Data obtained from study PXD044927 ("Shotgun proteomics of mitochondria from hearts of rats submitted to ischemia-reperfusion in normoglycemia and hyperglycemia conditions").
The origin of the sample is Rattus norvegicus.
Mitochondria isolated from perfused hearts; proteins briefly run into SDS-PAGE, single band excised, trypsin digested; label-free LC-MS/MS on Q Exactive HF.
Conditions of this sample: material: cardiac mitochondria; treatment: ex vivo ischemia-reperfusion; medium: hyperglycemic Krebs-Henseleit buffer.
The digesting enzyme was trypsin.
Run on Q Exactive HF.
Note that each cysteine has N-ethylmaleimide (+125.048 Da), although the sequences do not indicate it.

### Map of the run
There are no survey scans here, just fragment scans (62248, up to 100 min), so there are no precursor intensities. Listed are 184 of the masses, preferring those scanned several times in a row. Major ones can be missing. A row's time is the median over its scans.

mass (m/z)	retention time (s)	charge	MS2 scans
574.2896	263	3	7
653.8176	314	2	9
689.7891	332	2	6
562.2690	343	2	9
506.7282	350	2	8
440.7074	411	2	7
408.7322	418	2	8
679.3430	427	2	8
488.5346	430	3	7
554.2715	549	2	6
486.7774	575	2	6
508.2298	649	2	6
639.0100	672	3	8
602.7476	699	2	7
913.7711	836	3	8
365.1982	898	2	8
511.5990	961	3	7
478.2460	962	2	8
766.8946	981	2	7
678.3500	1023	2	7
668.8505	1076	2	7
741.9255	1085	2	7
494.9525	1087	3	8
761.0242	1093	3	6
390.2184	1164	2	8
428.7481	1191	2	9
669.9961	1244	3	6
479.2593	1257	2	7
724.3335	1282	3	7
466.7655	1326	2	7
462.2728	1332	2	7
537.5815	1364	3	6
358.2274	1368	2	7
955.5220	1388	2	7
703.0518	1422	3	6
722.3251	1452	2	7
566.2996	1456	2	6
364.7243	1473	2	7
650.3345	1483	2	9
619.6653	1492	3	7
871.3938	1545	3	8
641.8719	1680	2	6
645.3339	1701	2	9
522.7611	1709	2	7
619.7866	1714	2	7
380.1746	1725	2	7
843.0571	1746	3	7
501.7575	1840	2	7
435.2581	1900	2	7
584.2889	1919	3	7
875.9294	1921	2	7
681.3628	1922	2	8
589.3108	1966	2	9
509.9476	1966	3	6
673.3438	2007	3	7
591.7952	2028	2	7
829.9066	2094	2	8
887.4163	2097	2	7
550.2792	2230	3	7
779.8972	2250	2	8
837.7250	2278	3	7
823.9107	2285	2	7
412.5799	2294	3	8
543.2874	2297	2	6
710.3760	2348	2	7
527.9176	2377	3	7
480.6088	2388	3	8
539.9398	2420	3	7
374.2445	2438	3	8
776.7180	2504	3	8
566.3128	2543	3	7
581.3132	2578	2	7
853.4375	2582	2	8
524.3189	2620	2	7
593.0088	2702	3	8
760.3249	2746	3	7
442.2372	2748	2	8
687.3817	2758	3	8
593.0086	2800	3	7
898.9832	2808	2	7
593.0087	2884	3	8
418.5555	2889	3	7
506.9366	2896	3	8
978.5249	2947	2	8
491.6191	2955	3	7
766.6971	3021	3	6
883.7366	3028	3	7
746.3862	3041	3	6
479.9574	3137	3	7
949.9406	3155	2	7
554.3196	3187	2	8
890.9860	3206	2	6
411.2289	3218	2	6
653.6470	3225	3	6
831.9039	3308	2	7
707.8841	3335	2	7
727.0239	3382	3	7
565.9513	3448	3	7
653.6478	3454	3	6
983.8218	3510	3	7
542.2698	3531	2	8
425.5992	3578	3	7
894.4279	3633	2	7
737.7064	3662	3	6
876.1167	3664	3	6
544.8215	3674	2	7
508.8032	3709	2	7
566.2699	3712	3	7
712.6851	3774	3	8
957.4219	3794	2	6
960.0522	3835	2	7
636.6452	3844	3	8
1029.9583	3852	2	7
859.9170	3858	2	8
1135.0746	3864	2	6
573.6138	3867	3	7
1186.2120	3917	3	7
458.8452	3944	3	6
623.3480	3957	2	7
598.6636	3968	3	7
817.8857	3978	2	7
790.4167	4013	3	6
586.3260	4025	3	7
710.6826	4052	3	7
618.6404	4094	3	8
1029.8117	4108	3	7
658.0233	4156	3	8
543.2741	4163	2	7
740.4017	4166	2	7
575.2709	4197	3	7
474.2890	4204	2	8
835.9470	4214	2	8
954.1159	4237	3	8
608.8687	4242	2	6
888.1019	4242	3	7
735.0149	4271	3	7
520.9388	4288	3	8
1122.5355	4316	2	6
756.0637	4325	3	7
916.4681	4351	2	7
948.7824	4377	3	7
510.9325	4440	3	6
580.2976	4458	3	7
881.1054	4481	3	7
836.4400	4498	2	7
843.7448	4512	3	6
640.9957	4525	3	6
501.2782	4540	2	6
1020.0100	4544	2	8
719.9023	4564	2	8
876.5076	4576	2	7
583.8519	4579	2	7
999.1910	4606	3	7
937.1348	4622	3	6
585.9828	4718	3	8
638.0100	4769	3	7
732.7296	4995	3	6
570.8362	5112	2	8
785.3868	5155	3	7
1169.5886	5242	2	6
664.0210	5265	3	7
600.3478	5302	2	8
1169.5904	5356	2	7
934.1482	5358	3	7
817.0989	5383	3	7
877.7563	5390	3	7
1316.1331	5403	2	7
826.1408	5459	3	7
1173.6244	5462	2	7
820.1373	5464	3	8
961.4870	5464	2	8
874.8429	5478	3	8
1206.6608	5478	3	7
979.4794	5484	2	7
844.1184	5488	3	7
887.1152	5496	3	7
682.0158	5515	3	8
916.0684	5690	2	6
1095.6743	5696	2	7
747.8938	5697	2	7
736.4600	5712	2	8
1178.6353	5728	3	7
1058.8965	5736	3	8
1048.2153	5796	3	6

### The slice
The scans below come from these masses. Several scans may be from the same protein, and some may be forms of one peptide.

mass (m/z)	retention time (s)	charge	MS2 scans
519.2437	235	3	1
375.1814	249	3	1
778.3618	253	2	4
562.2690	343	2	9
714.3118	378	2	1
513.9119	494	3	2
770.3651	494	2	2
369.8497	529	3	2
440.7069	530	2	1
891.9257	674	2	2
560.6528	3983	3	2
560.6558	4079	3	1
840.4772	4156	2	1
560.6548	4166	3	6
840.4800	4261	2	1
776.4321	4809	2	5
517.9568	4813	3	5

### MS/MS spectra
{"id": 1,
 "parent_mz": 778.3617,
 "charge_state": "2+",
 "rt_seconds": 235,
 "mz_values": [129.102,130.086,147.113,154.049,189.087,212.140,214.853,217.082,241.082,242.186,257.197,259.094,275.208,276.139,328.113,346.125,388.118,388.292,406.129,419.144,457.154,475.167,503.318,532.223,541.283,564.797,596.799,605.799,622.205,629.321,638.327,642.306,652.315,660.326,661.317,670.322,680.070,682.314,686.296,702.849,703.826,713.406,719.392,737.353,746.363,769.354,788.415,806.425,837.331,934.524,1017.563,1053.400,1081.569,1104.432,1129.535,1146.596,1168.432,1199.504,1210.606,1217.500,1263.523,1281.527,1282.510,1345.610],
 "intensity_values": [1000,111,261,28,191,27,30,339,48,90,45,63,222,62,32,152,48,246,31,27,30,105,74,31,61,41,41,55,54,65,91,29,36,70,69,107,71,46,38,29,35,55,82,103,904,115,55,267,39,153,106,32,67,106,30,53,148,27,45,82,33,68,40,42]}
Candidate peptides:
1. SEEEM(ox)KSSEDLKK 0.99
Source protein: Myoglobin (Mb, Q9QZ76)
Interpreted peaks: 129.10 -> y1-H2O, 130.09 -> y1-NH3, 147.11 -> y1, 189.09 -> a2, 217.08 -> b2, 241.08 -> EE-H2O internal, 242.19 -> LK internal, 257.20 -> y2-H2O, 259.09 -> EE internal, 275.21 -> y2, 276.14 -> M(ox)K internal, 328.11 -> b3-H2O, 346.13 -> b3, 388.12 -> EEM(ox)-H2O internal, 388.29 -> y3, 406.13 -> EEM(ox) internal, 419.14 -> SSED internal, 457.15 -> b4-H2O, 475.17 -> b4, 503.32 -> y4, 541.28 -> y9++, 596.80 -> y10-H2O++, 605.80 -> y10++, 622.21 -> b5, 638.33 -> y11-CH4SO++, 661.32 -> y11-H2O++, 670.32 -> y11++, 686.30 -> b6-CH4SO, 719.39 -> y6, 746.36 -> prec-CH4SO++, 769.35 -> prec-H2O++, 788.42 -> y7-H2O, 806.43 -> y7, 837.33 -> b7, 934.52 -> y8, 1017.56 -> y9-CH4SO, 1053.40 -> b9, 1081.57 -> y9, 1104.43 -> b10-CH4SO, 1146.60 -> y10-CH4SO, 1168.43 -> b10, 1210.61 -> y10, 1281.53 -> b11, 1345.61 -> b12-CH4SO

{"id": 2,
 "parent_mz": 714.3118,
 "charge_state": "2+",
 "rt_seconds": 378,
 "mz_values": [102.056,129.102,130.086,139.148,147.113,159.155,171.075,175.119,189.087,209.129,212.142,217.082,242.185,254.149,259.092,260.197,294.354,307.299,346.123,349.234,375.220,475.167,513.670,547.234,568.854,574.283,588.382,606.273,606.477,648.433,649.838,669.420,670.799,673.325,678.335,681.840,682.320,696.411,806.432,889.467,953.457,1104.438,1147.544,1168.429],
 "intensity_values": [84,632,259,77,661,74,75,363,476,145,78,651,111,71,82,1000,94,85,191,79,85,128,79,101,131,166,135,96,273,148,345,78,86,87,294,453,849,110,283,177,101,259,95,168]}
Relative to scan 1, this peptide measures about 128.10 Da lighter. Shared peaks include that scan's b2, b3, b4, b10 and y1. Moved by the same mass: scan 1's y3 to 260.20 (y2 here), y4 to 375.22 (y3 here), y7 to 678.34 (y6 here), y8 to 806.43 (y7 here), y9 to 953.46 (y8 here).
Candidate peptides:
1. SEEEM(ox)KSSEDLK 0.99
Source protein: Myoglobin (Mb, Q9QZ76)
Interpreted peaks: 102.06 -> imm. E, 129.10 -> y1-H2O, 130.09 -> y1-NH3, 147.11 -> y1, 189.09 -> a2, 217.08 -> b2, 242.19 -> y2-H2O, 259.09 -> EE internal, 260.20 -> y2, 346.12 -> b3, 375.22 -> y3, 475.17 -> b4, 606.27 -> y10++, 670.80 -> y11++, 678.34 -> y6, 806.43 -> y7, 889.47 -> y8-CH4SO, 953.46 -> y8, 1104.44 -> b10-CH4SO, 1147.54 -> y10-CH4SO, 1168.43 -> b10

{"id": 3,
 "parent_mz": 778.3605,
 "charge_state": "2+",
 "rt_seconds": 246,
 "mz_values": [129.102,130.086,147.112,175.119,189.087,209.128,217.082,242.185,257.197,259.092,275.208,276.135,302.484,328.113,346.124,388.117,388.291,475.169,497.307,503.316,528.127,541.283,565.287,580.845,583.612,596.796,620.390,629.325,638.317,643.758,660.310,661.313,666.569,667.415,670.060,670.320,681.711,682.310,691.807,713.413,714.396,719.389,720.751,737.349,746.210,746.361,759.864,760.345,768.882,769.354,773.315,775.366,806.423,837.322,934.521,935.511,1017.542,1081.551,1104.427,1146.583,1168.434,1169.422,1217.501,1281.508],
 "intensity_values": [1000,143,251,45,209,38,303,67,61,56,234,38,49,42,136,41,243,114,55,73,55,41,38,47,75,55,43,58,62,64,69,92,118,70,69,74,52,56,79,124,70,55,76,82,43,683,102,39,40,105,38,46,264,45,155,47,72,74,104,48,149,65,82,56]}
Same precursor as scan 1 and at about the same time. Shared peaks include scan 1's y3, y4, y6, y7, y8, y9, y9++ and y11++.
Candidate peptides:
1. SEEEM(ox)KSSEDLKK 0.99
Source protein: Myoglobin (Mb, Q9QZ76)
Interpreted peaks: 129.10 -> y1-H2O, 130.09 -> y1-NH3, 147.11 -> y1, 189.09 -> a2, 217.08 -> b2, 242.19 -> LK internal, 257.20 -> y2-H2O, 259.09 -> EE internal, 275.21 -> y2, 276.14 -> M(ox)K internal, 328.11 -> b3-H2O, 346.12 -> b3, 388.29 -> y3, 475.17 -> b4, 503.32 -> y4, 541.28 -> y9++, 596.80 -> y10-H2O++, 661.31 -> y11-H2O++, 670.32 -> y11++, 719.39 -> y6, 746.36 -> prec-CH4SO++, 769.35 -> prec-H2O++, 806.42 -> y7, 837.32 -> b7, 934.52 -> y8, 1081.55 -> y9, 1104.43 -> b10-CH4SO, 1168.43 -> b10, 1281.51 -> b11

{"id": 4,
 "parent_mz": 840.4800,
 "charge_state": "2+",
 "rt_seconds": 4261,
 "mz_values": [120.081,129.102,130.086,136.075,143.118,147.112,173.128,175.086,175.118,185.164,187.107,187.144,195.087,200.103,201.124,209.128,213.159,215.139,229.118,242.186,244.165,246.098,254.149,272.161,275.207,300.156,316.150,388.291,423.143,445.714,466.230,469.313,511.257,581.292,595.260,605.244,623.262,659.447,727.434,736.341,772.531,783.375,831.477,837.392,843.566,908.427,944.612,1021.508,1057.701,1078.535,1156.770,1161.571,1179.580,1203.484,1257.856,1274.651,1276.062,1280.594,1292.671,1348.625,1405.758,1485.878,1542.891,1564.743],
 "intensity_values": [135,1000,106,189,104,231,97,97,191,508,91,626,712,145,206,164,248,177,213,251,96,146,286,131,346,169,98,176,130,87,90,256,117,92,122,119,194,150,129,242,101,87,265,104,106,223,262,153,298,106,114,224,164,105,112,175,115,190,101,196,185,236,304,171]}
Candidate peptides:
1. HGCTVLTALGTILKK 0.99
Source protein: Myoglobin (Mb, Q9QZ76)
Interpreted peaks: 129.10 -> y1-H2O, 130.09 -> y1-NH3, 147.11 -> y1, 173.13 -> TV-CO internal, 185.16 -> VL-CO internal, 187.14 -> LT-CO internal, 195.09 -> b2, 201.12 -> TV internal, 213.16 -> VL internal, 215.14 -> LT internal, 242.19 -> LK internal, 254.15 -> LGT-H2O internal, 272.16 -> LGT internal, 275.21 -> y2, 388.29 -> y3, 423.14 -> b3, 445.71 -> b8-H2O++, 511.26 -> b9++, 581.29 -> b11-H2O++, 605.24 -> b5-H2O, 623.26 -> b5, 659.45 -> y6, 736.34 -> b6, 772.53 -> y7, 831.48 -> prec-H2O++, 837.39 -> b7, 843.57 -> y8, 908.43 -> b8, 944.61 -> y9, 1021.51 -> b9, 1057.70 -> y10, 1078.54 -> b10, 1156.77 -> y11, 1161.57 -> b11-H2O, 1179.58 -> b11, 1274.65 -> b12-H2O, 1292.67 -> b12, 1405.76 -> b13, 1485.88 -> y13, 1542.89 -> y14

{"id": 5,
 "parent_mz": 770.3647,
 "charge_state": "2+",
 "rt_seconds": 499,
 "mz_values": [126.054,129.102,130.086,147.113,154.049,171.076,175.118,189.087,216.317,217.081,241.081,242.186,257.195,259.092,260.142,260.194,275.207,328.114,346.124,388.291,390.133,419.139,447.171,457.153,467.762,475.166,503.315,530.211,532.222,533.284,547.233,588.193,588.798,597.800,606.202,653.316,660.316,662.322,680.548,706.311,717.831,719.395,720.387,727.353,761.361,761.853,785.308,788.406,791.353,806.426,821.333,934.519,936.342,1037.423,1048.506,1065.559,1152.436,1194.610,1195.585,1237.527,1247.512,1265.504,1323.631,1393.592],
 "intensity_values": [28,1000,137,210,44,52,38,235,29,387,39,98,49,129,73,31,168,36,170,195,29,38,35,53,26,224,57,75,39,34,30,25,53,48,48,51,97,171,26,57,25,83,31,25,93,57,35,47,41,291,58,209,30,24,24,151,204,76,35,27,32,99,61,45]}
Compared with scan 3, the neutral mass is about 15.99 Da lighter. Shared peaks include scan 3's b4, y1, y2, y3, y4, y6, y7 and y8. Moved by the same mass, divided by the ion's charge: scan 3's b7 to 821.33, b10 to 1152.44, b11 to 1265.50, y9 to 1065.56, y9++ to 533.28.
Candidate peptides:
1. SEEEMKSSEDLKK 0.99
Source protein: Myoglobin (Mb, Q9QZ76)
Interpreted peaks: 129.10 -> y1-H2O, 130.09 -> y1-NH3, 147.11 -> y1, 189.09 -> a2, 217.08 -> b2, 241.08 -> EE-H2O internal, 242.19 -> LK internal, 257.20 -> y2-H2O, 259.09 -> EE internal, 260.14 -> MK internal, 275.21 -> y2, 328.11 -> b3-H2O, 346.12 -> b3, 388.29 -> y3, 390.13 -> EEM internal, 419.14 -> SSED internal, 447.17 -> a4, 457.15 -> b4-H2O, 467.76 -> y8++, 475.17 -> b4, 503.32 -> y4, 533.28 -> y9++, 588.19 -> b5-H2O, 588.80 -> y10-H2O++, 597.80 -> y10++, 606.20 -> b5, 653.32 -> y11-H2O++, 662.32 -> y11++, 717.83 -> y12-H2O++, 719.40 -> y6, 761.36 -> prec-H2O++, 761.85 -> prec-NH3++, 788.41 -> y7-H2O, 806.43 -> y7, 821.33 -> b7, 934.52 -> y8, 1065.56 -> y9, 1152.44 -> b10, 1194.61 -> y10, 1237.53 -> a11, 1247.51 -> b11-H2O, 1265.50 -> b11, 1323.63 -> y11

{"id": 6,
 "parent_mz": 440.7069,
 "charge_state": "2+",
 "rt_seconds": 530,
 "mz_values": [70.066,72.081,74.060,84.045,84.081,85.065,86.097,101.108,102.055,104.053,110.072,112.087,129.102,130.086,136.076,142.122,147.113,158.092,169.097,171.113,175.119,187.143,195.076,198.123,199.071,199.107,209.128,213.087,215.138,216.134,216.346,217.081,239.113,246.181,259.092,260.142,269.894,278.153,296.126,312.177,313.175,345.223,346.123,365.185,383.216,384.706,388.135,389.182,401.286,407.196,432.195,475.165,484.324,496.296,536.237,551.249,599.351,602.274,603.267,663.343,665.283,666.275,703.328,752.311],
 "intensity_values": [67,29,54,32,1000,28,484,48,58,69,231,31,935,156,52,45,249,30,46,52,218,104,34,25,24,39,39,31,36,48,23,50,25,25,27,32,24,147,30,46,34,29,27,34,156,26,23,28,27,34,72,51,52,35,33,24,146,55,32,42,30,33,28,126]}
Candidate peptides:
1. KSEEEMK 0.99
Source protein: Myoglobin (Mb, Q9QZ76)
Interpreted peaks: 84.05 -> imm. E-H2O, 84.08 -> imm. K-NH3, 101.11 -> a1, 102.06 -> imm. E, 104.05 -> imm. M, 129.10 -> y1-H2O, 130.09 -> y1-NH3, 147.11 -> y1, 198.12 -> b2-H2O, 199.11 -> b2-NH3, 216.13 -> b2, 260.14 -> y2-H2O, 278.15 -> y2, 389.18 -> y3-H2O, 407.20 -> y3, 432.20 -> prec-NH3++, 536.24 -> y4, 603.27 -> b5, 665.28 -> y5, 752.31 -> y6

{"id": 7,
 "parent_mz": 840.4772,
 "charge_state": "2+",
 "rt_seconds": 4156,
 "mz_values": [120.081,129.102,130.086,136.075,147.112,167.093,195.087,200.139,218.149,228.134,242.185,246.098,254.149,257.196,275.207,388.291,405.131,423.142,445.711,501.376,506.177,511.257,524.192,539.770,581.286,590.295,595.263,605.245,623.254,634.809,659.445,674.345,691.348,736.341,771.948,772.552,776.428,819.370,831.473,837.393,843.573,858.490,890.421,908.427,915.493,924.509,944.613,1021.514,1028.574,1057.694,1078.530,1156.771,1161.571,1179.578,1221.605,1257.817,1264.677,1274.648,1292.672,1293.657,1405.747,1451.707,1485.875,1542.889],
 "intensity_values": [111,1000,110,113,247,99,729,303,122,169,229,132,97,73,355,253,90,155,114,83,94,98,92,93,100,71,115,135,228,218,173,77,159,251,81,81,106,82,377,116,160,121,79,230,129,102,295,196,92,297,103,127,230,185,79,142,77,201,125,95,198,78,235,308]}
The same precursor as scan 4, but 2 min earlier. Recurring here: that scan's y3, y6, y8, y9, y10, y11, y13 and y14.
Candidate peptides:
1. HGCTVLTALGTILKK 0.99
Source protein: Myoglobin (Mb, Q9QZ76)
Interpreted peaks: 129.10 -> y1-H2O, 130.09 -> y1-NH3, 147.11 -> y1, 167.09 -> a2, 195.09 -> b2, 242.19 -> LK internal, 257.20 -> y2-H2O, 275.21 -> y2, 388.29 -> y3, 405.13 -> b3-H2O, 423.14 -> b3, 445.71 -> b8-H2O++, 501.38 -> y4, 506.18 -> b4-H2O, 511.26 -> b9++, 524.19 -> b4, 539.77 -> b10++, 581.29 -> b11-H2O++, 590.30 -> b11++, 595.26 -> a5, 605.25 -> b5-H2O, 623.25 -> b5, 659.45 -> y6, 736.34 -> b6, 771.95 -> y14++, 819.37 -> b7-H2O, 831.47 -> prec-H2O++, 837.39 -> b7, 843.57 -> y8, 890.42 -> b8-H2O, 908.43 -> b8, 944.61 -> y9, 1021.51 -> b9, 1057.69 -> y10, 1078.53 -> b10, 1156.77 -> y11, 1161.57 -> b11-H2O, 1179.58 -> b11, 1257.82 -> y12, 1264.68 -> a12, 1274.65 -> b12-H2O, 1292.67 -> b12, 1405.75 -> b13, 1485.88 -> y13, 1542.89 -> y14

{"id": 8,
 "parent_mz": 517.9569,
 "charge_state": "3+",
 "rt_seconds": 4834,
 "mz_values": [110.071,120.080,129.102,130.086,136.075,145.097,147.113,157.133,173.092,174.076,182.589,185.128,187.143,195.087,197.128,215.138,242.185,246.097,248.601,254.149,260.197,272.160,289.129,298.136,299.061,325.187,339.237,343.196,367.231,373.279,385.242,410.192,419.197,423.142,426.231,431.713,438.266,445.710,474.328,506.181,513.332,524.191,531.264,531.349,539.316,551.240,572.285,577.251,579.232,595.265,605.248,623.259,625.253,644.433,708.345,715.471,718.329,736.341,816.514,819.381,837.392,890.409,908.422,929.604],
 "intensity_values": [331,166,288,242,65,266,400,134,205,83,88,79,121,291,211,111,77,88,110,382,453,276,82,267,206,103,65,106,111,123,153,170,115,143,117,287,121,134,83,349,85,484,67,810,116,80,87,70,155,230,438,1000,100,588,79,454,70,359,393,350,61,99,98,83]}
Against scan 7, this peptide measures about 128.09 Da lighter. The peaks in common include scan 7's b2, b3, b4, b5, b6, b7, b8 and y1. Moved by the same mass: scan 7's y3 to 260.20 (y2 here), y4 to 373.28 (y3 here), y6 to 531.35 (y5 here), y8 to 715.47 (y7 here), y9 to 816.51 (y8 here).
Candidate peptides:
1. HGCTVLTALGTILK 0.99
Source protein: Myoglobin (Mb, Q9QZ76)
Interpreted peaks: 110.07 -> imm. H, 129.10 -> y1-H2O, 130.09 -> y1-NH3, 145.10 -> TA-CO internal, 147.11 -> y1, 157.13 -> AL-CO internal, 173.09 -> TA internal, 185.13 -> AL internal, 187.14 -> y3++, 195.09 -> b2, 197.13 -> LT-H2O internal, 215.14 -> LT internal, 242.19 -> y2-H2O, 254.15 -> LGT-H2O internal, 260.20 -> y2, 272.16 -> LGT internal, 343.20 -> TALG internal, 373.28 -> y3, 385.24 -> VLTA internal, 410.19 -> b7-H2O++, 419.20 -> b7++, 423.14 -> b3, 445.71 -> b8-H2O++, 474.33 -> y4, 506.18 -> b4-H2O, 513.33 -> y5-H2O, 524.19 -> b4, 531.35 -> y5, 595.27 -> a5, 605.25 -> b5-H2O, 623.26 -> b5, 644.43 -> y6, 708.35 -> a6, 715.47 -> y7, 718.33 -> b6-H2O, 736.34 -> b6, 816.51 -> y8, 819.38 -> b7-H2O, 837.39 -> b7, 890.41 -> b8-H2O, 908.42 -> b8, 929.60 -> y9

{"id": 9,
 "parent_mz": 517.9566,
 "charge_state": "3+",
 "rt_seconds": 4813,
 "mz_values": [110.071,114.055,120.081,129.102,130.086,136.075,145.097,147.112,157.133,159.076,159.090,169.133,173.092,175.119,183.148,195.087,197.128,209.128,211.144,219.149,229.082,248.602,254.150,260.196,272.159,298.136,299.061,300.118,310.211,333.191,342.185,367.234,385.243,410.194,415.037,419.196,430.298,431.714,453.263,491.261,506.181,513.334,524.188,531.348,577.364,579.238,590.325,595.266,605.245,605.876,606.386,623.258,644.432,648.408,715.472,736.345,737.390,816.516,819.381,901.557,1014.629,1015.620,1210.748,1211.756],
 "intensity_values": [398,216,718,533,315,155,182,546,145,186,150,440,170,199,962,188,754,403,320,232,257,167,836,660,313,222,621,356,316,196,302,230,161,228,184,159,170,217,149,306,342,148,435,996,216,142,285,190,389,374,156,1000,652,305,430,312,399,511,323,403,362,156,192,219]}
The same precursor as scan 8 and at about the same time. The peaks in common include scan 8's b6, b7++, y1, y2, y5, y6, y7 and y8.
Candidate peptides:
1. HGCTVLTALGTILK 0.99
Source protein: Myoglobin (Mb, Q9QZ76)
Interpreted peaks: 110.07 -> imm. H, 129.10 -> y1-H2O, 130.09 -> y1-NH3, 147.11 -> y1, 195.09 -> b2, 254.15 -> LGT-H2O internal, 260.20 -> y2, 272.16 -> LGT internal, 385.24 -> VLTA internal, 410.19 -> b7-H2O++, 419.20 -> b7++, 453.26 -> y12+++, 506.18 -> b4-H2O, 513.33 -> y5-H2O, 524.19 -> b4, 531.35 -> y5, 595.27 -> a5, 605.25 -> b5-H2O, 623.26 -> b5, 644.43 -> y6, 715.47 -> y7, 736.35 -> b6, 816.52 -> y8, 819.38 -> b7-H2O

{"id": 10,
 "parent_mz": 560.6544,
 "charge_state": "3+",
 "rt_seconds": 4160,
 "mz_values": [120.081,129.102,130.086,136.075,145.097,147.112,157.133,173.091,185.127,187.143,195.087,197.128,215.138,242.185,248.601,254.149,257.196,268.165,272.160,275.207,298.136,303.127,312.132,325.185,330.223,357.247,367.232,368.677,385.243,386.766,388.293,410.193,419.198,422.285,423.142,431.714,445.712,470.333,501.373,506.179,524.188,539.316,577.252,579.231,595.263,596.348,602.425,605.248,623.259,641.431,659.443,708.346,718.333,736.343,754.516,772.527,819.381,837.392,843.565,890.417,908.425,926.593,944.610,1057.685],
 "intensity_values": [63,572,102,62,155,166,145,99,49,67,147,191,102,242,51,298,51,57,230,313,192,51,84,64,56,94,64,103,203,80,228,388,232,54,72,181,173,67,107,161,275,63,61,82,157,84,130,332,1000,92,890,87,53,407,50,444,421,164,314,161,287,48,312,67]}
Same neutral mass as scan 7, in a different charge state and at about the same time. The peaks in common include scan 7's y1, y2, y3, y4, y6, y8, y9 and y10.
Candidate peptides:
1. HGCTVLTALGTILKK 0.99
Source protein: Myoglobin (Mb, Q9QZ76)
Interpreted peaks: 129.10 -> y1-H2O, 130.09 -> y1-NH3, 145.10 -> TA-CO internal, 147.11 -> y1, 157.13 -> AL-CO internal, 173.09 -> TA internal, 185.13 -> AL internal, 187.14 -> LT-CO internal, 195.09 -> b2, 197.13 -> LT-H2O internal, 215.14 -> LT internal, 242.19 -> LK internal, 254.15 -> LGT-H2O internal, 257.20 -> y2-H2O, 272.16 -> LGT internal, 275.21 -> y2, 303.13 -> b5-H2O++, 312.13 -> b5++, 330.22 -> y6++, 368.68 -> b6++, 385.24 -> VLTA internal, 386.77 -> y7++, 388.29 -> y3, 410.19 -> b7-H2O++, 419.20 -> b7++, 422.29 -> y8++, 423.14 -> b3, 445.71 -> b8-H2O++, 501.37 -> y4, 506.18 -> b4-H2O, 524.19 -> b4, 595.26 -> a5, 602.43 -> y5, 605.25 -> b5-H2O, 623.26 -> b5, 641.43 -> y6-H2O, 659.44 -> y6, 708.35 -> a6, 718.33 -> b6-H2O, 736.34 -> b6, 754.52 -> y7-H2O, 772.53 -> y7, 819.38 -> b7-H2O, 837.39 -> b7, 843.57 -> y8, 890.42 -> b8-H2O, 908.43 -> b8, 926.59 -> y9-H2O, 944.61 -> y9, 1057.69 -> y10

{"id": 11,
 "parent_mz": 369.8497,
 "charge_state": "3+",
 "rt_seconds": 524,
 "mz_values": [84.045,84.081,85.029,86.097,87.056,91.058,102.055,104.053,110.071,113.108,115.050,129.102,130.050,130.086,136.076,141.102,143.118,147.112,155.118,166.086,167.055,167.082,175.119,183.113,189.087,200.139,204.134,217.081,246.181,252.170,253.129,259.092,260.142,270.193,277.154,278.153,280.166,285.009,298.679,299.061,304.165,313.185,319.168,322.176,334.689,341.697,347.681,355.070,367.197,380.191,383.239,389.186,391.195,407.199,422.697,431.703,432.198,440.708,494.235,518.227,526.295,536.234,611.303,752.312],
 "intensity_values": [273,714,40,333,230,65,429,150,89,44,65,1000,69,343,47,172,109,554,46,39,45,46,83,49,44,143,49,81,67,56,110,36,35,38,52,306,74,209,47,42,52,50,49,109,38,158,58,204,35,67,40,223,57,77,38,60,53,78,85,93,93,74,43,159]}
Relative to scan 6, the neutral mass is about 227.13 Da heavier. Recurring here: that scan's y1, y2, y3, y4 and y6.
Candidate peptides:
1. NLKSEEEMK 0.99
Source protein: Myoglobin (Mb, Q9QZ76)
Interpreted peaks: 84.05 -> imm. E-H2O, 84.08 -> imm. K-NH3, 86.10 -> imm. L/I, 87.06 -> a1, 102.06 -> imm. E, 104.05 -> imm. M, 129.10 -> y1-H2O, 130.09 -> y1-NH3, 147.11 -> y1, 200.14 -> a2, 260.14 -> y2-H2O, 278.15 -> y2, 389.19 -> y3-H2O, 407.20 -> y3, 431.70 -> y7-H2O++, 432.20 -> y7-NH3++, 440.71 -> y7++, 518.23 -> y4-H2O, 536.23 -> y4, 752.31 -> y6

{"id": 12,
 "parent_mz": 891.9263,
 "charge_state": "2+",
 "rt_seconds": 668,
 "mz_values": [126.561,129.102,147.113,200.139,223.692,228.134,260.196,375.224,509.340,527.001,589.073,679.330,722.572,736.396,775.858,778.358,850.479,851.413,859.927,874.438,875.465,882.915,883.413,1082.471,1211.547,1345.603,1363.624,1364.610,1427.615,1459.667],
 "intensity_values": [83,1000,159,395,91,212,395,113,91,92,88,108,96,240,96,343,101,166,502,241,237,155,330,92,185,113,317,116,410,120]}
Against scan 2, this peptide measures about 355.23 Da heavier. Recurring here: scan 2's y1, y2 and y3.
Candidate peptides:
1. NLKSEEEM(ox)KSSEDLK 0.90
Source protein: Myoglobin (Mb, Q9QZ76)
Interpreted peaks: 129.10 -> y1-H2O, 147.11 -> y1, 200.14 -> a2, 228.13 -> b2, 260.20 -> y2, 375.22 -> y3, 778.36 -> y13++, 859.93 -> prec-CH4SO++, 882.92 -> prec-H2O++, 883.41 -> prec-NH3++, 1211.55 -> y10, 1363.62 -> y12-CH4SO, 1427.62 -> y12

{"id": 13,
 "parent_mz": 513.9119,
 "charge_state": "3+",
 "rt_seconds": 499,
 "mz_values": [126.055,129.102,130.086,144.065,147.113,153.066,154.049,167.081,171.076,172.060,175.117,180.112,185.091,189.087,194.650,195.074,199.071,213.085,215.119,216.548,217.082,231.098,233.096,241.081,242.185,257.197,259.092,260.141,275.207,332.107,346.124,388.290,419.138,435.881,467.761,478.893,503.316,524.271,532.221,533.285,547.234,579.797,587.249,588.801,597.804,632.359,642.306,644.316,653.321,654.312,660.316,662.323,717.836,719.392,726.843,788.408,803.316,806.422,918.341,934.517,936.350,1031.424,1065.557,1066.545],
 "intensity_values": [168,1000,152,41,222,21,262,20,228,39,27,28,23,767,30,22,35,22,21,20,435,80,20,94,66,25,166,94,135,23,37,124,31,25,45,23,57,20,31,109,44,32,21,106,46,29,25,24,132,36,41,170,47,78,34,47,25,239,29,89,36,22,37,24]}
Same neutral mass as scan 5, at another charge and at about the same time. Recurring here: that scan's y6, y7, y8, y8++, y9, y9++, y10++ and y11++.
Candidate peptides:
1. SEEEMKSSEDLKK 0.99
Source protein: Myoglobin (Mb, Q9QZ76)
Interpreted peaks: 129.10 -> y1-H2O, 130.09 -> y1-NH3, 147.11 -> y1, 189.09 -> a2, 194.65 -> y3++, 199.07 -> b2-H2O, 217.08 -> b2, 231.10 -> EE-CO internal, 241.08 -> EE-H2O internal, 242.19 -> LK internal, 257.20 -> y2-H2O, 259.09 -> EE internal, 260.14 -> MK internal, 275.21 -> y2, 332.11 -> SED internal, 346.12 -> b3, 388.29 -> y3, 419.14 -> SSED internal, 467.76 -> y8++, 503.32 -> y4, 533.29 -> y9++, 588.80 -> y10-H2O++, 597.80 -> y10++, 632.36 -> y5, 653.32 -> y11-H2O++, 662.32 -> y11++, 717.84 -> y12-H2O++, 719.39 -> y6, 726.84 -> y12++, 788.41 -> y7-H2O, 803.32 -> b7-H2O, 806.42 -> y7, 934.52 -> y8, 1065.56 -> y9

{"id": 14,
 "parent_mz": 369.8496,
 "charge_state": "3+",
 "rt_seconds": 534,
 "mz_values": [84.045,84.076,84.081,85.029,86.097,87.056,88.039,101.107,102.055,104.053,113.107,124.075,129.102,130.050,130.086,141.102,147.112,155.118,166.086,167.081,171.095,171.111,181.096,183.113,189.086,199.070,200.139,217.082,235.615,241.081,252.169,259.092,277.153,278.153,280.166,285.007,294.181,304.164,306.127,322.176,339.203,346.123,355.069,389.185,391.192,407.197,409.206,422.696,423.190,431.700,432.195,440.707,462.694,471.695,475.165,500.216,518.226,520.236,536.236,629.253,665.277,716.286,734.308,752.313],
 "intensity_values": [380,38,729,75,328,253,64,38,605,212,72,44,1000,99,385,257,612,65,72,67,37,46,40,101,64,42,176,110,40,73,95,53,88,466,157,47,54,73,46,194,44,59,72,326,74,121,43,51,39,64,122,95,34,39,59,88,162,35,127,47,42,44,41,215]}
Same precursor as scan 11 and at about the same time. The peaks in common include scan 11's y1, y2, y3, y4, y6 and y7++.
Candidate peptides:
1. NLKSEEEMK 0.99
Source protein: Myoglobin (Mb, Q9QZ76)
Interpreted peaks: 84.05 -> imm. E-H2O, 84.08 -> imm. K-NH3, 86.10 -> imm. L/I, 87.06 -> a1, 101.11 -> imm. K, 102.06 -> imm. E, 104.05 -> imm. M, 129.10 -> y1-H2O, 130.09 -> y1-NH3, 147.11 -> y1, 189.09 -> SE-CO internal, 199.07 -> SE-H2O internal, 200.14 -> a2, 217.08 -> SE internal, 241.08 -> EE-H2O internal, 259.09 -> EE internal, 278.15 -> y2, 339.20 -> b3-NH3, 346.12 -> SEE internal, 389.19 -> y3-H2O, 407.20 -> y3, 431.70 -> y7-H2O++, 432.20 -> y7-NH3++, 440.71 -> y7++, 475.17 -> SEEE internal, 518.23 -> y4-H2O, 536.24 -> y4, 665.28 -> y5, 734.31 -> y6-H2O, 752.31 -> y6

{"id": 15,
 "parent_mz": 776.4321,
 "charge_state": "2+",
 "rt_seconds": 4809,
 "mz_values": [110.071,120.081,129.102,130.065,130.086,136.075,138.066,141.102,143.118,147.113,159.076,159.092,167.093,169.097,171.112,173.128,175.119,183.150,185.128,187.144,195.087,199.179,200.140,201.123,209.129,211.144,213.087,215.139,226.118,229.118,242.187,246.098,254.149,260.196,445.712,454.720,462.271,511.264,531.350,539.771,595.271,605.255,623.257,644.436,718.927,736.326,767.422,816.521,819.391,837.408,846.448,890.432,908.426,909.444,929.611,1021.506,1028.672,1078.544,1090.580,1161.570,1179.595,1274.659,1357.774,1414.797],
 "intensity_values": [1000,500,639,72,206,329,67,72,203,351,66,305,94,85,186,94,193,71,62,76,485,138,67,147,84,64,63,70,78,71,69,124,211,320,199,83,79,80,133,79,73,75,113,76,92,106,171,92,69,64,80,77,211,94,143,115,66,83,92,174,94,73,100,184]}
Same neutral mass as scan 8, at another charge and at about the same time. Shared peaks include that scan's b7, b8, y1, y2, y5, y6, y8 and y9.
Candidate peptides:
1. HGCTVLTALGTILK 0.99
Source protein: Myoglobin (Mb, Q9QZ76)
Interpreted peaks: 110.07 -> imm. H, 129.10 -> y1-H2O, 130.09 -> y1-NH3, 143.12 -> LG-CO internal, 147.11 -> y1, 159.08 -> GT internal, 167.09 -> a2, 171.11 -> LG internal, 173.13 -> TV-CO internal, 185.13 -> AL internal, 187.14 -> LT-CO internal, 195.09 -> b2, 201.12 -> TV internal, 215.14 -> LT internal, 242.19 -> y2-H2O, 260.20 -> y2, 445.71 -> b8-H2O++, 454.72 -> b8++, 511.26 -> b9++, 531.35 -> y5, 539.77 -> b10++, 605.26 -> b5-H2O, 623.26 -> b5, 644.44 -> y6, 767.42 -> prec-H2O++, 816.52 -> y8, 819.39 -> b7-H2O, 837.41 -> b7, 890.43 -> b8-H2O, 908.43 -> b8, 929.61 -> y9, 1021.51 -> b9, 1028.67 -> y10, 1078.54 -> b10, 1161.57 -> b11-H2O, 1179.60 -> b11, 1274.66 -> b12-H2O, 1357.77 -> y12, 1414.80 -> y13

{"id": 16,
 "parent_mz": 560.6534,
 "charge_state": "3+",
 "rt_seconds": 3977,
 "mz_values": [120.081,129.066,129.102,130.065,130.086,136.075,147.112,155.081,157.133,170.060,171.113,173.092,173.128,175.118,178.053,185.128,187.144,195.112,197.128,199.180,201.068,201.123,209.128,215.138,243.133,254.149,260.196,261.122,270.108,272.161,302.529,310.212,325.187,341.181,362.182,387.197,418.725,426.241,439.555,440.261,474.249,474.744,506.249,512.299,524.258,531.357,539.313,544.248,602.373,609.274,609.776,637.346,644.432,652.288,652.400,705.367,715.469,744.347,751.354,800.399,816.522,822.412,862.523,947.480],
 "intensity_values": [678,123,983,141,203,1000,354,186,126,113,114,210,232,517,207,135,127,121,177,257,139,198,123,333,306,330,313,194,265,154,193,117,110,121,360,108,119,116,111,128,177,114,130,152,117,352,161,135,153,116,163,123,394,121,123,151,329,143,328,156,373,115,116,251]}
Relative to scan 15, the neutral mass is about 128.09 Da heavier. The peaks in common include that scan's y1, y2, y6 and y8. Shifted by that mass: scan 15's b5 to 751.35 (b6 here).
Candidate peptides:
1. KHGCTVLTALGTILK 0.99
Source protein: Myoglobin (Mb, Q9QZ76)
Interpreted peaks: 129.10 -> y1-H2O, 130.09 -> y1-NH3, 147.11 -> y1, 187.14 -> y3++, 254.15 -> LGT-H2O internal, 260.20 -> y2, 272.16 -> LGT internal, 644.43 -> y6, 652.29 -> b5, 715.47 -> y7, 751.35 -> b6, 816.52 -> y8, 947.48 -> b8-H2O

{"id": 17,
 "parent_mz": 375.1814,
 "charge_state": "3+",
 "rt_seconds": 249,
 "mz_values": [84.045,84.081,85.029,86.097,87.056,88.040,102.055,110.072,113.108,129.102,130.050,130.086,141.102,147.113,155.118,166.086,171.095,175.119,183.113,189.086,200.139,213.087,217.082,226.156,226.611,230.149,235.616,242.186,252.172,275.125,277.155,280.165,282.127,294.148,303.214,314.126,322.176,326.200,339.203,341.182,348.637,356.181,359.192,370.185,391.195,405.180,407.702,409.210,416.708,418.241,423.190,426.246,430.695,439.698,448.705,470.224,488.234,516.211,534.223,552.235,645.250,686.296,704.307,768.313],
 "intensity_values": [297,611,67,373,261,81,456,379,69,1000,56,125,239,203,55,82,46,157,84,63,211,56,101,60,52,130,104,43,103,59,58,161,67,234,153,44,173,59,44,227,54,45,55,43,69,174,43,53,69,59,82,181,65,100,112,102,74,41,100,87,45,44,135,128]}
Against scan 11, the neutral mass is about 16.00 Da heavier. The peaks in common include that scan's y1. Shifted by that mass, divided by the ion's charge: that scan's y2 to 294.15, y3 to 423.19, y4 to 552.24, y6 to 768.31, y7++ to 448.71.
Candidate peptides:
1. NLKSEEEM(ox)K 0.99
Source protein: Myoglobin (Mb, Q9QZ76)
Interpreted peaks: 84.05 -> imm. E-H2O, 84.08 -> imm. K-NH3, 86.10 -> imm. L/I, 87.06 -> a1, 102.06 -> imm. E, 129.10 -> y1-H2O, 130.09 -> y1-NH3, 147.11 -> y1, 200.14 -> a2, 230.15 -> y2-CH4SO, 294.15 -> y2, 339.20 -> b3-NH3, 359.19 -> y3-CH4SO, 405.18 -> y3-H2O, 416.71 -> y7-CH4SO++, 423.19 -> y3, 439.70 -> y7-H2O++, 448.71 -> y7++, 488.23 -> y4-CH4SO, 534.22 -> y4-H2O, 552.24 -> y4, 704.31 -> y6-CH4SO, 768.31 -> y6

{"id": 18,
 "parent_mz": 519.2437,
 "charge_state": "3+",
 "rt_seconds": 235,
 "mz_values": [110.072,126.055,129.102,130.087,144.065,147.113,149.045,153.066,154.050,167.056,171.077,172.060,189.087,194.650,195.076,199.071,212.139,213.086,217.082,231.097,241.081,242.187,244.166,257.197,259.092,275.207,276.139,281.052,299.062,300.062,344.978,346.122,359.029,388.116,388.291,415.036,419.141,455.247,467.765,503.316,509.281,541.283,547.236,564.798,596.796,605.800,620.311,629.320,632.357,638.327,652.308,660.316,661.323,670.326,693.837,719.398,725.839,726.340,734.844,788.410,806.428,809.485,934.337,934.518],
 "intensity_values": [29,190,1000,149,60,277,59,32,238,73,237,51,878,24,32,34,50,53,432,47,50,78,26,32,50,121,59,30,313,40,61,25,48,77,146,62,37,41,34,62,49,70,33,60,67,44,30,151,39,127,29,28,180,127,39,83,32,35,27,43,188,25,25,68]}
The same neutral mass as scan 1, at another charge and at about the same time. Recurring here: that scan's y3, y4, y6, y7, y8, y9++, y10++ and y11++.
Candidate peptides:
1. SEEEM(ox)KSSEDLKK 0.99
Source protein: Myoglobin (Mb, Q9QZ76)
Interpreted peaks: 129.10 -> y1-H2O, 130.09 -> y1-NH3, 147.11 -> y1, 189.09 -> a2, 194.65 -> y3++, 199.07 -> b2-H2O, 217.08 -> b2, 231.10 -> EE-CO internal, 241.08 -> EE-H2O internal, 242.19 -> LK internal, 257.20 -> y2-H2O, 259.09 -> EE internal, 275.21 -> y2, 276.14 -> M(ox)K internal, 346.12 -> b3, 388.29 -> y3, 419.14 -> SSED internal, 467.77 -> y8++, 503.32 -> y4, 509.28 -> y9-CH4SO++, 541.28 -> y9++, 596.80 -> y10-H2O++, 605.80 -> y10++, 632.36 -> y5, 638.33 -> y11-CH4SO++, 661.32 -> y11-H2O++, 670.33 -> y11++, 719.40 -> y6, 725.84 -> y12-H2O++, 726.34 -> y12-NH3++, 734.84 -> y12++, 788.41 -> y7-H2O, 806.43 -> y7, 934.52 -> y8

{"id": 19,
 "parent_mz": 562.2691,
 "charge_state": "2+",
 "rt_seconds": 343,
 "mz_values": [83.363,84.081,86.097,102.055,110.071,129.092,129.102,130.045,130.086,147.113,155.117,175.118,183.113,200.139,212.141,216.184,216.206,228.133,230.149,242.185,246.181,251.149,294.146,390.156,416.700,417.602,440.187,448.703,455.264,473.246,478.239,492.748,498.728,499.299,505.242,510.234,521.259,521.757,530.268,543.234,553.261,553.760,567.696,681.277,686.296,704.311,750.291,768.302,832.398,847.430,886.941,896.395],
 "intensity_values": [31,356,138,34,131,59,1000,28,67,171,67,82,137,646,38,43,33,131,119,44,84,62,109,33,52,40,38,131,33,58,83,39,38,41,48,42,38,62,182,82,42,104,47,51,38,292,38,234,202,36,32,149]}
Same neutral mass as scan 17, at another charge, but 2 min later. Recurring here: that scan's y1, y2, y6 and y7++.
Candidate peptides:
1. NLKSEEEM(ox)K 0.99
Source protein: Myoglobin (Mb, Q9QZ76)
Interpreted peaks: 84.08 -> imm. K-NH3, 86.10 -> imm. L/I, 102.06 -> imm. E, 129.10 -> y1-H2O, 130.09 -> y1-NH3, 147.11 -> y1, 200.14 -> a2, 228.13 -> b2, 230.15 -> y2-CH4SO, 294.15 -> y2, 440.19 -> y7-NH3++, 448.70 -> y7++, 473.25 -> y8-CH4SO++, 505.24 -> y8++, 530.27 -> prec-CH4SO++, 553.26 -> prec-H2O++, 553.76 -> prec-NH3++, 681.28 -> y5, 750.29 -> y6-H2O, 768.30 -> y6, 832.40 -> y7-CH4SO, 896.40 -> y7

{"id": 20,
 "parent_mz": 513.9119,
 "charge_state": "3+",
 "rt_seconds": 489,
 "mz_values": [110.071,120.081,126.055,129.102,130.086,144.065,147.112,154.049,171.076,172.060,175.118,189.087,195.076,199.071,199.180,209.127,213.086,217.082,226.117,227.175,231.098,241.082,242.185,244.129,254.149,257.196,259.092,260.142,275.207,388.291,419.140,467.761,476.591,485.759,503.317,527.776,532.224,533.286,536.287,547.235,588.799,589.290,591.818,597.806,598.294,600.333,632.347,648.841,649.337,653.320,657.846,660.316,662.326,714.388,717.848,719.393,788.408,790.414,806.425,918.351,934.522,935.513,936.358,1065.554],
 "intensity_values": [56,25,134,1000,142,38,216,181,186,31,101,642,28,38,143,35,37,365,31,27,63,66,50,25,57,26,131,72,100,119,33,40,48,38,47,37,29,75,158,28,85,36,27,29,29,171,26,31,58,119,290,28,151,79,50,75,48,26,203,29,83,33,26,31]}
The same precursor as scan 13 and at about the same time. Recurring here: scan 13's y6, y7, y8, y8++, y9, y9++, y10++ and y11++.
Candidate peptides:
1. SEEEMKSSEDLKK 0.99
Source protein: Myoglobin (Mb, Q9QZ76)
Interpreted peaks: 129.10 -> y1-H2O, 130.09 -> y1-NH3, 147.11 -> y1, 189.09 -> a2, 199.07 -> b2-H2O, 217.08 -> b2, 231.10 -> EE-CO internal, 241.08 -> EE-H2O internal, 242.19 -> LK internal, 257.20 -> y2-H2O, 259.09 -> EE internal, 260.14 -> MK internal, 275.21 -> y2, 388.29 -> y3, 419.14 -> SSED internal, 467.76 -> y8++, 503.32 -> y4, 533.29 -> y9++, 588.80 -> y10-H2O++, 589.29 -> y10-NH3++, 597.81 -> y10++, 653.32 -> y11-H2O++, 662.33 -> y11++, 717.85 -> y12-H2O++, 719.39 -> y6, 788.41 -> y7-H2O, 806.43 -> y7, 934.52 -> y8, 1065.55 -> y9

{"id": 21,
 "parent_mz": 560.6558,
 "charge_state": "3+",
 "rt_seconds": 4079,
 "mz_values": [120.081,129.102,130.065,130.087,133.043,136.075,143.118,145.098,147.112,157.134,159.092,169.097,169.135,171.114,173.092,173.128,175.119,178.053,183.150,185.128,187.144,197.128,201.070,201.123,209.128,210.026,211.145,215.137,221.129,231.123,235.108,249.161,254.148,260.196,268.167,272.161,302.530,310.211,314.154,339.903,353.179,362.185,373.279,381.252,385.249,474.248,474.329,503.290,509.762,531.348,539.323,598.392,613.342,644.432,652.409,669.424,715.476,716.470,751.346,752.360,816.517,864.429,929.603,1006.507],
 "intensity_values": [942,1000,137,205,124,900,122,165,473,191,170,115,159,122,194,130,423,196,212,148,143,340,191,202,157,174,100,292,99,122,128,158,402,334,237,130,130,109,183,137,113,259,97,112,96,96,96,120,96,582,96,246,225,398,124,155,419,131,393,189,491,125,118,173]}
Same precursor as scan 16, but 2 min later. Shared peaks include scan 16's b6, y1, y2, y3++, y6, y7 and y8.
Candidate peptides:
1. KHGCTVLTALGTILK 0.99
Source protein: Myoglobin (Mb, Q9QZ76)
Interpreted peaks: 129.10 -> y1-H2O, 130.09 -> y1-NH3, 147.11 -> y1, 187.14 -> y3++, 254.15 -> LGT-H2O internal, 260.20 -> y2, 272.16 -> LGT internal, 373.28 -> y3, 474.25 -> b8-H2O++, 474.33 -> y4, 509.76 -> b9-H2O++, 531.35 -> y5, 644.43 -> y6, 715.48 -> y7, 751.35 -> b6, 816.52 -> y8, 864.43 -> b7, 929.60 -> y9

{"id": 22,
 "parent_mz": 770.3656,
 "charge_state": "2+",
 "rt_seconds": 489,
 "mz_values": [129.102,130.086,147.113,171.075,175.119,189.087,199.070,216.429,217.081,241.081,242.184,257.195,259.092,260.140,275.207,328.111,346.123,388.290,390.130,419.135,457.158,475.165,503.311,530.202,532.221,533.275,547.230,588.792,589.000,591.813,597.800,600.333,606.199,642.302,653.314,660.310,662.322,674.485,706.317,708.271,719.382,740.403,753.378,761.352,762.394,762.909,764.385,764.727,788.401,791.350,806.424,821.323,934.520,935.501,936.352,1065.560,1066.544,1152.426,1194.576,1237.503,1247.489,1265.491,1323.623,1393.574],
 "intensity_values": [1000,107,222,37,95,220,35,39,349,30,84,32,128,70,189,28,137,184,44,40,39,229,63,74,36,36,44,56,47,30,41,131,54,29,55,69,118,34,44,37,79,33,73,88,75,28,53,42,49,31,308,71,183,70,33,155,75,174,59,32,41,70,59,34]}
Same precursor as scan 5 and at about the same time. Shared peaks include that scan's y6, y7, y8, y9, y9++, y10++, y11 and y11++.
Candidate peptides:
1. SEEEMKSSEDLKK 0.99
Source protein: Myoglobin (Mb, Q9QZ76)
Interpreted peaks: 129.10 -> y1-H2O, 130.09 -> y1-NH3, 147.11 -> y1, 189.09 -> a2, 199.07 -> b2-H2O, 217.08 -> b2, 241.08 -> EE-H2O internal, 242.18 -> LK internal, 257.20 -> y2-H2O, 259.09 -> EE internal, 260.14 -> MK internal, 275.21 -> y2, 328.11 -> b3-H2O, 346.12 -> b3, 388.29 -> y3, 390.13 -> EEM internal, 419.14 -> SSED internal, 457.16 -> b4-H2O, 475.17 -> b4, 503.31 -> y4, 533.28 -> y9++, 588.79 -> y10-H2O++, 597.80 -> y10++, 606.20 -> b5, 653.31 -> y11-H2O++, 662.32 -> y11++, 719.38 -> y6, 761.35 -> prec-H2O++, 788.40 -> y7-H2O, 806.42 -> y7, 821.32 -> b7, 934.52 -> y8, 1065.56 -> y9, 1152.43 -> b10, 1194.58 -> y10, 1247.49 -> b11-H2O, 1265.49 -> b11, 1323.62 -> y11

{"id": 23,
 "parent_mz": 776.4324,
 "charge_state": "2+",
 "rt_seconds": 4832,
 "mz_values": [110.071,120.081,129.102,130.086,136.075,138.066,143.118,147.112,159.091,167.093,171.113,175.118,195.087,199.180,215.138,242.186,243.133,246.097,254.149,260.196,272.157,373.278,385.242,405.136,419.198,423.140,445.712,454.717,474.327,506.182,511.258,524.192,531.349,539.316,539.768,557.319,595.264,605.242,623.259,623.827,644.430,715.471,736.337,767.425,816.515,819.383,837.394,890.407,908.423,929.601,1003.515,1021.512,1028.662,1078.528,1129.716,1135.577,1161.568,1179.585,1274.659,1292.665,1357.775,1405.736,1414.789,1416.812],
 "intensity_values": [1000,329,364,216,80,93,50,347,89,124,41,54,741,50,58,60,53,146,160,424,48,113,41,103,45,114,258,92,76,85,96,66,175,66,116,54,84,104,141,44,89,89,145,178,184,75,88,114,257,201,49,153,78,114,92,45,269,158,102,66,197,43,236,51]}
Same precursor as scan 15 and at about the same time. Recurring here: that scan's y2, y5, y6, y8, y9, y10, y12 and y13.
Candidate peptides:
1. HGCTVLTALGTILK 0.99
Source protein: Myoglobin (Mb, Q9QZ76)
Interpreted peaks: 110.07 -> imm. H, 129.10 -> y1-H2O, 130.09 -> y1-NH3, 143.12 -> LG-CO internal, 147.11 -> y1, 167.09 -> a2, 171.11 -> LG internal, 195.09 -> b2, 215.14 -> LT internal, 242.19 -> y2-H2O, 254.15 -> LGT-H2O internal, 260.20 -> y2, 272.16 -> LGT internal, 373.28 -> y3, 385.24 -> VLTA internal, 405.14 -> b3-H2O, 419.20 -> b7++, 423.14 -> b3, 445.71 -> b8-H2O++, 454.72 -> b8++, 474.33 -> y4, 506.18 -> b4-H2O, 511.26 -> b9++, 524.19 -> b4, 531.35 -> y5, 539.77 -> b10++, 595.26 -> a5, 605.24 -> b5-H2O, 623.26 -> b5, 644.43 -> y6, 715.47 -> y7, 736.34 -> b6, 767.43 -> prec-H2O++, 816.52 -> y8, 819.38 -> b7-H2O, 837.39 -> b7, 890.41 -> b8-H2O, 908.42 -> b8, 929.60 -> y9, 1021.51 -> b9, 1028.66 -> y10, 1078.53 -> b10, 1129.72 -> y11, 1161.57 -> b11-H2O, 1179.59 -> b11, 1274.66 -> b12-H2O, 1292.67 -> b12, 1357.78 -> y12, 1405.74 -> b13, 1414.79 -> y13

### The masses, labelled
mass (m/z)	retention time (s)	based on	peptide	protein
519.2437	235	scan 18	SEEEM(ox)KSSEDLKK	Mb
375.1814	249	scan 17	NLKSEEEM(ox)K	Mb
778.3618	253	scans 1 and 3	SEEEM(ox)KSSEDLKK	Mb
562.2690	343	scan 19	NLKSEEEM(ox)K	Mb
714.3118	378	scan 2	SEEEM(ox)KSSEDLK	Mb
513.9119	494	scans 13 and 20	SEEEMKSSEDLKK	Mb
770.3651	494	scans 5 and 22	SEEEMKSSEDLKK	Mb
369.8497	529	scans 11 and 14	NLKSEEEMK	Mb
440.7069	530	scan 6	KSEEEMK	Mb
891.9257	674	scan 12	NLKSEEEM(ox)KSSEDLK	Mb
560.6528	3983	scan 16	KHGCTVLTALGTILK	Mb
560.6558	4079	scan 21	KHGCTVLTALGTILK	Mb
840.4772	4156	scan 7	HGCTVLTALGTILKK	Mb
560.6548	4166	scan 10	HGCTVLTALGTILKK	Mb
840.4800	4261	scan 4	HGCTVLTALGTILKK	Mb
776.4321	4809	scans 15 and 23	HGCTVLTALGTILK	Mb
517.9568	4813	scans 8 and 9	HGCTVLTALGTILK	Mb

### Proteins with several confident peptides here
- Scans 1, 2, 3, 4, 5, 6, 7, 8, 9, 10, 11, 12, 13, 14, 15, 16, 17, 18, 19, 20, 21, 22 and 23: 8 peptides of Myoglobin (Mb, Q9QZ76). These scans cover residues 49-79 of its 154 residues.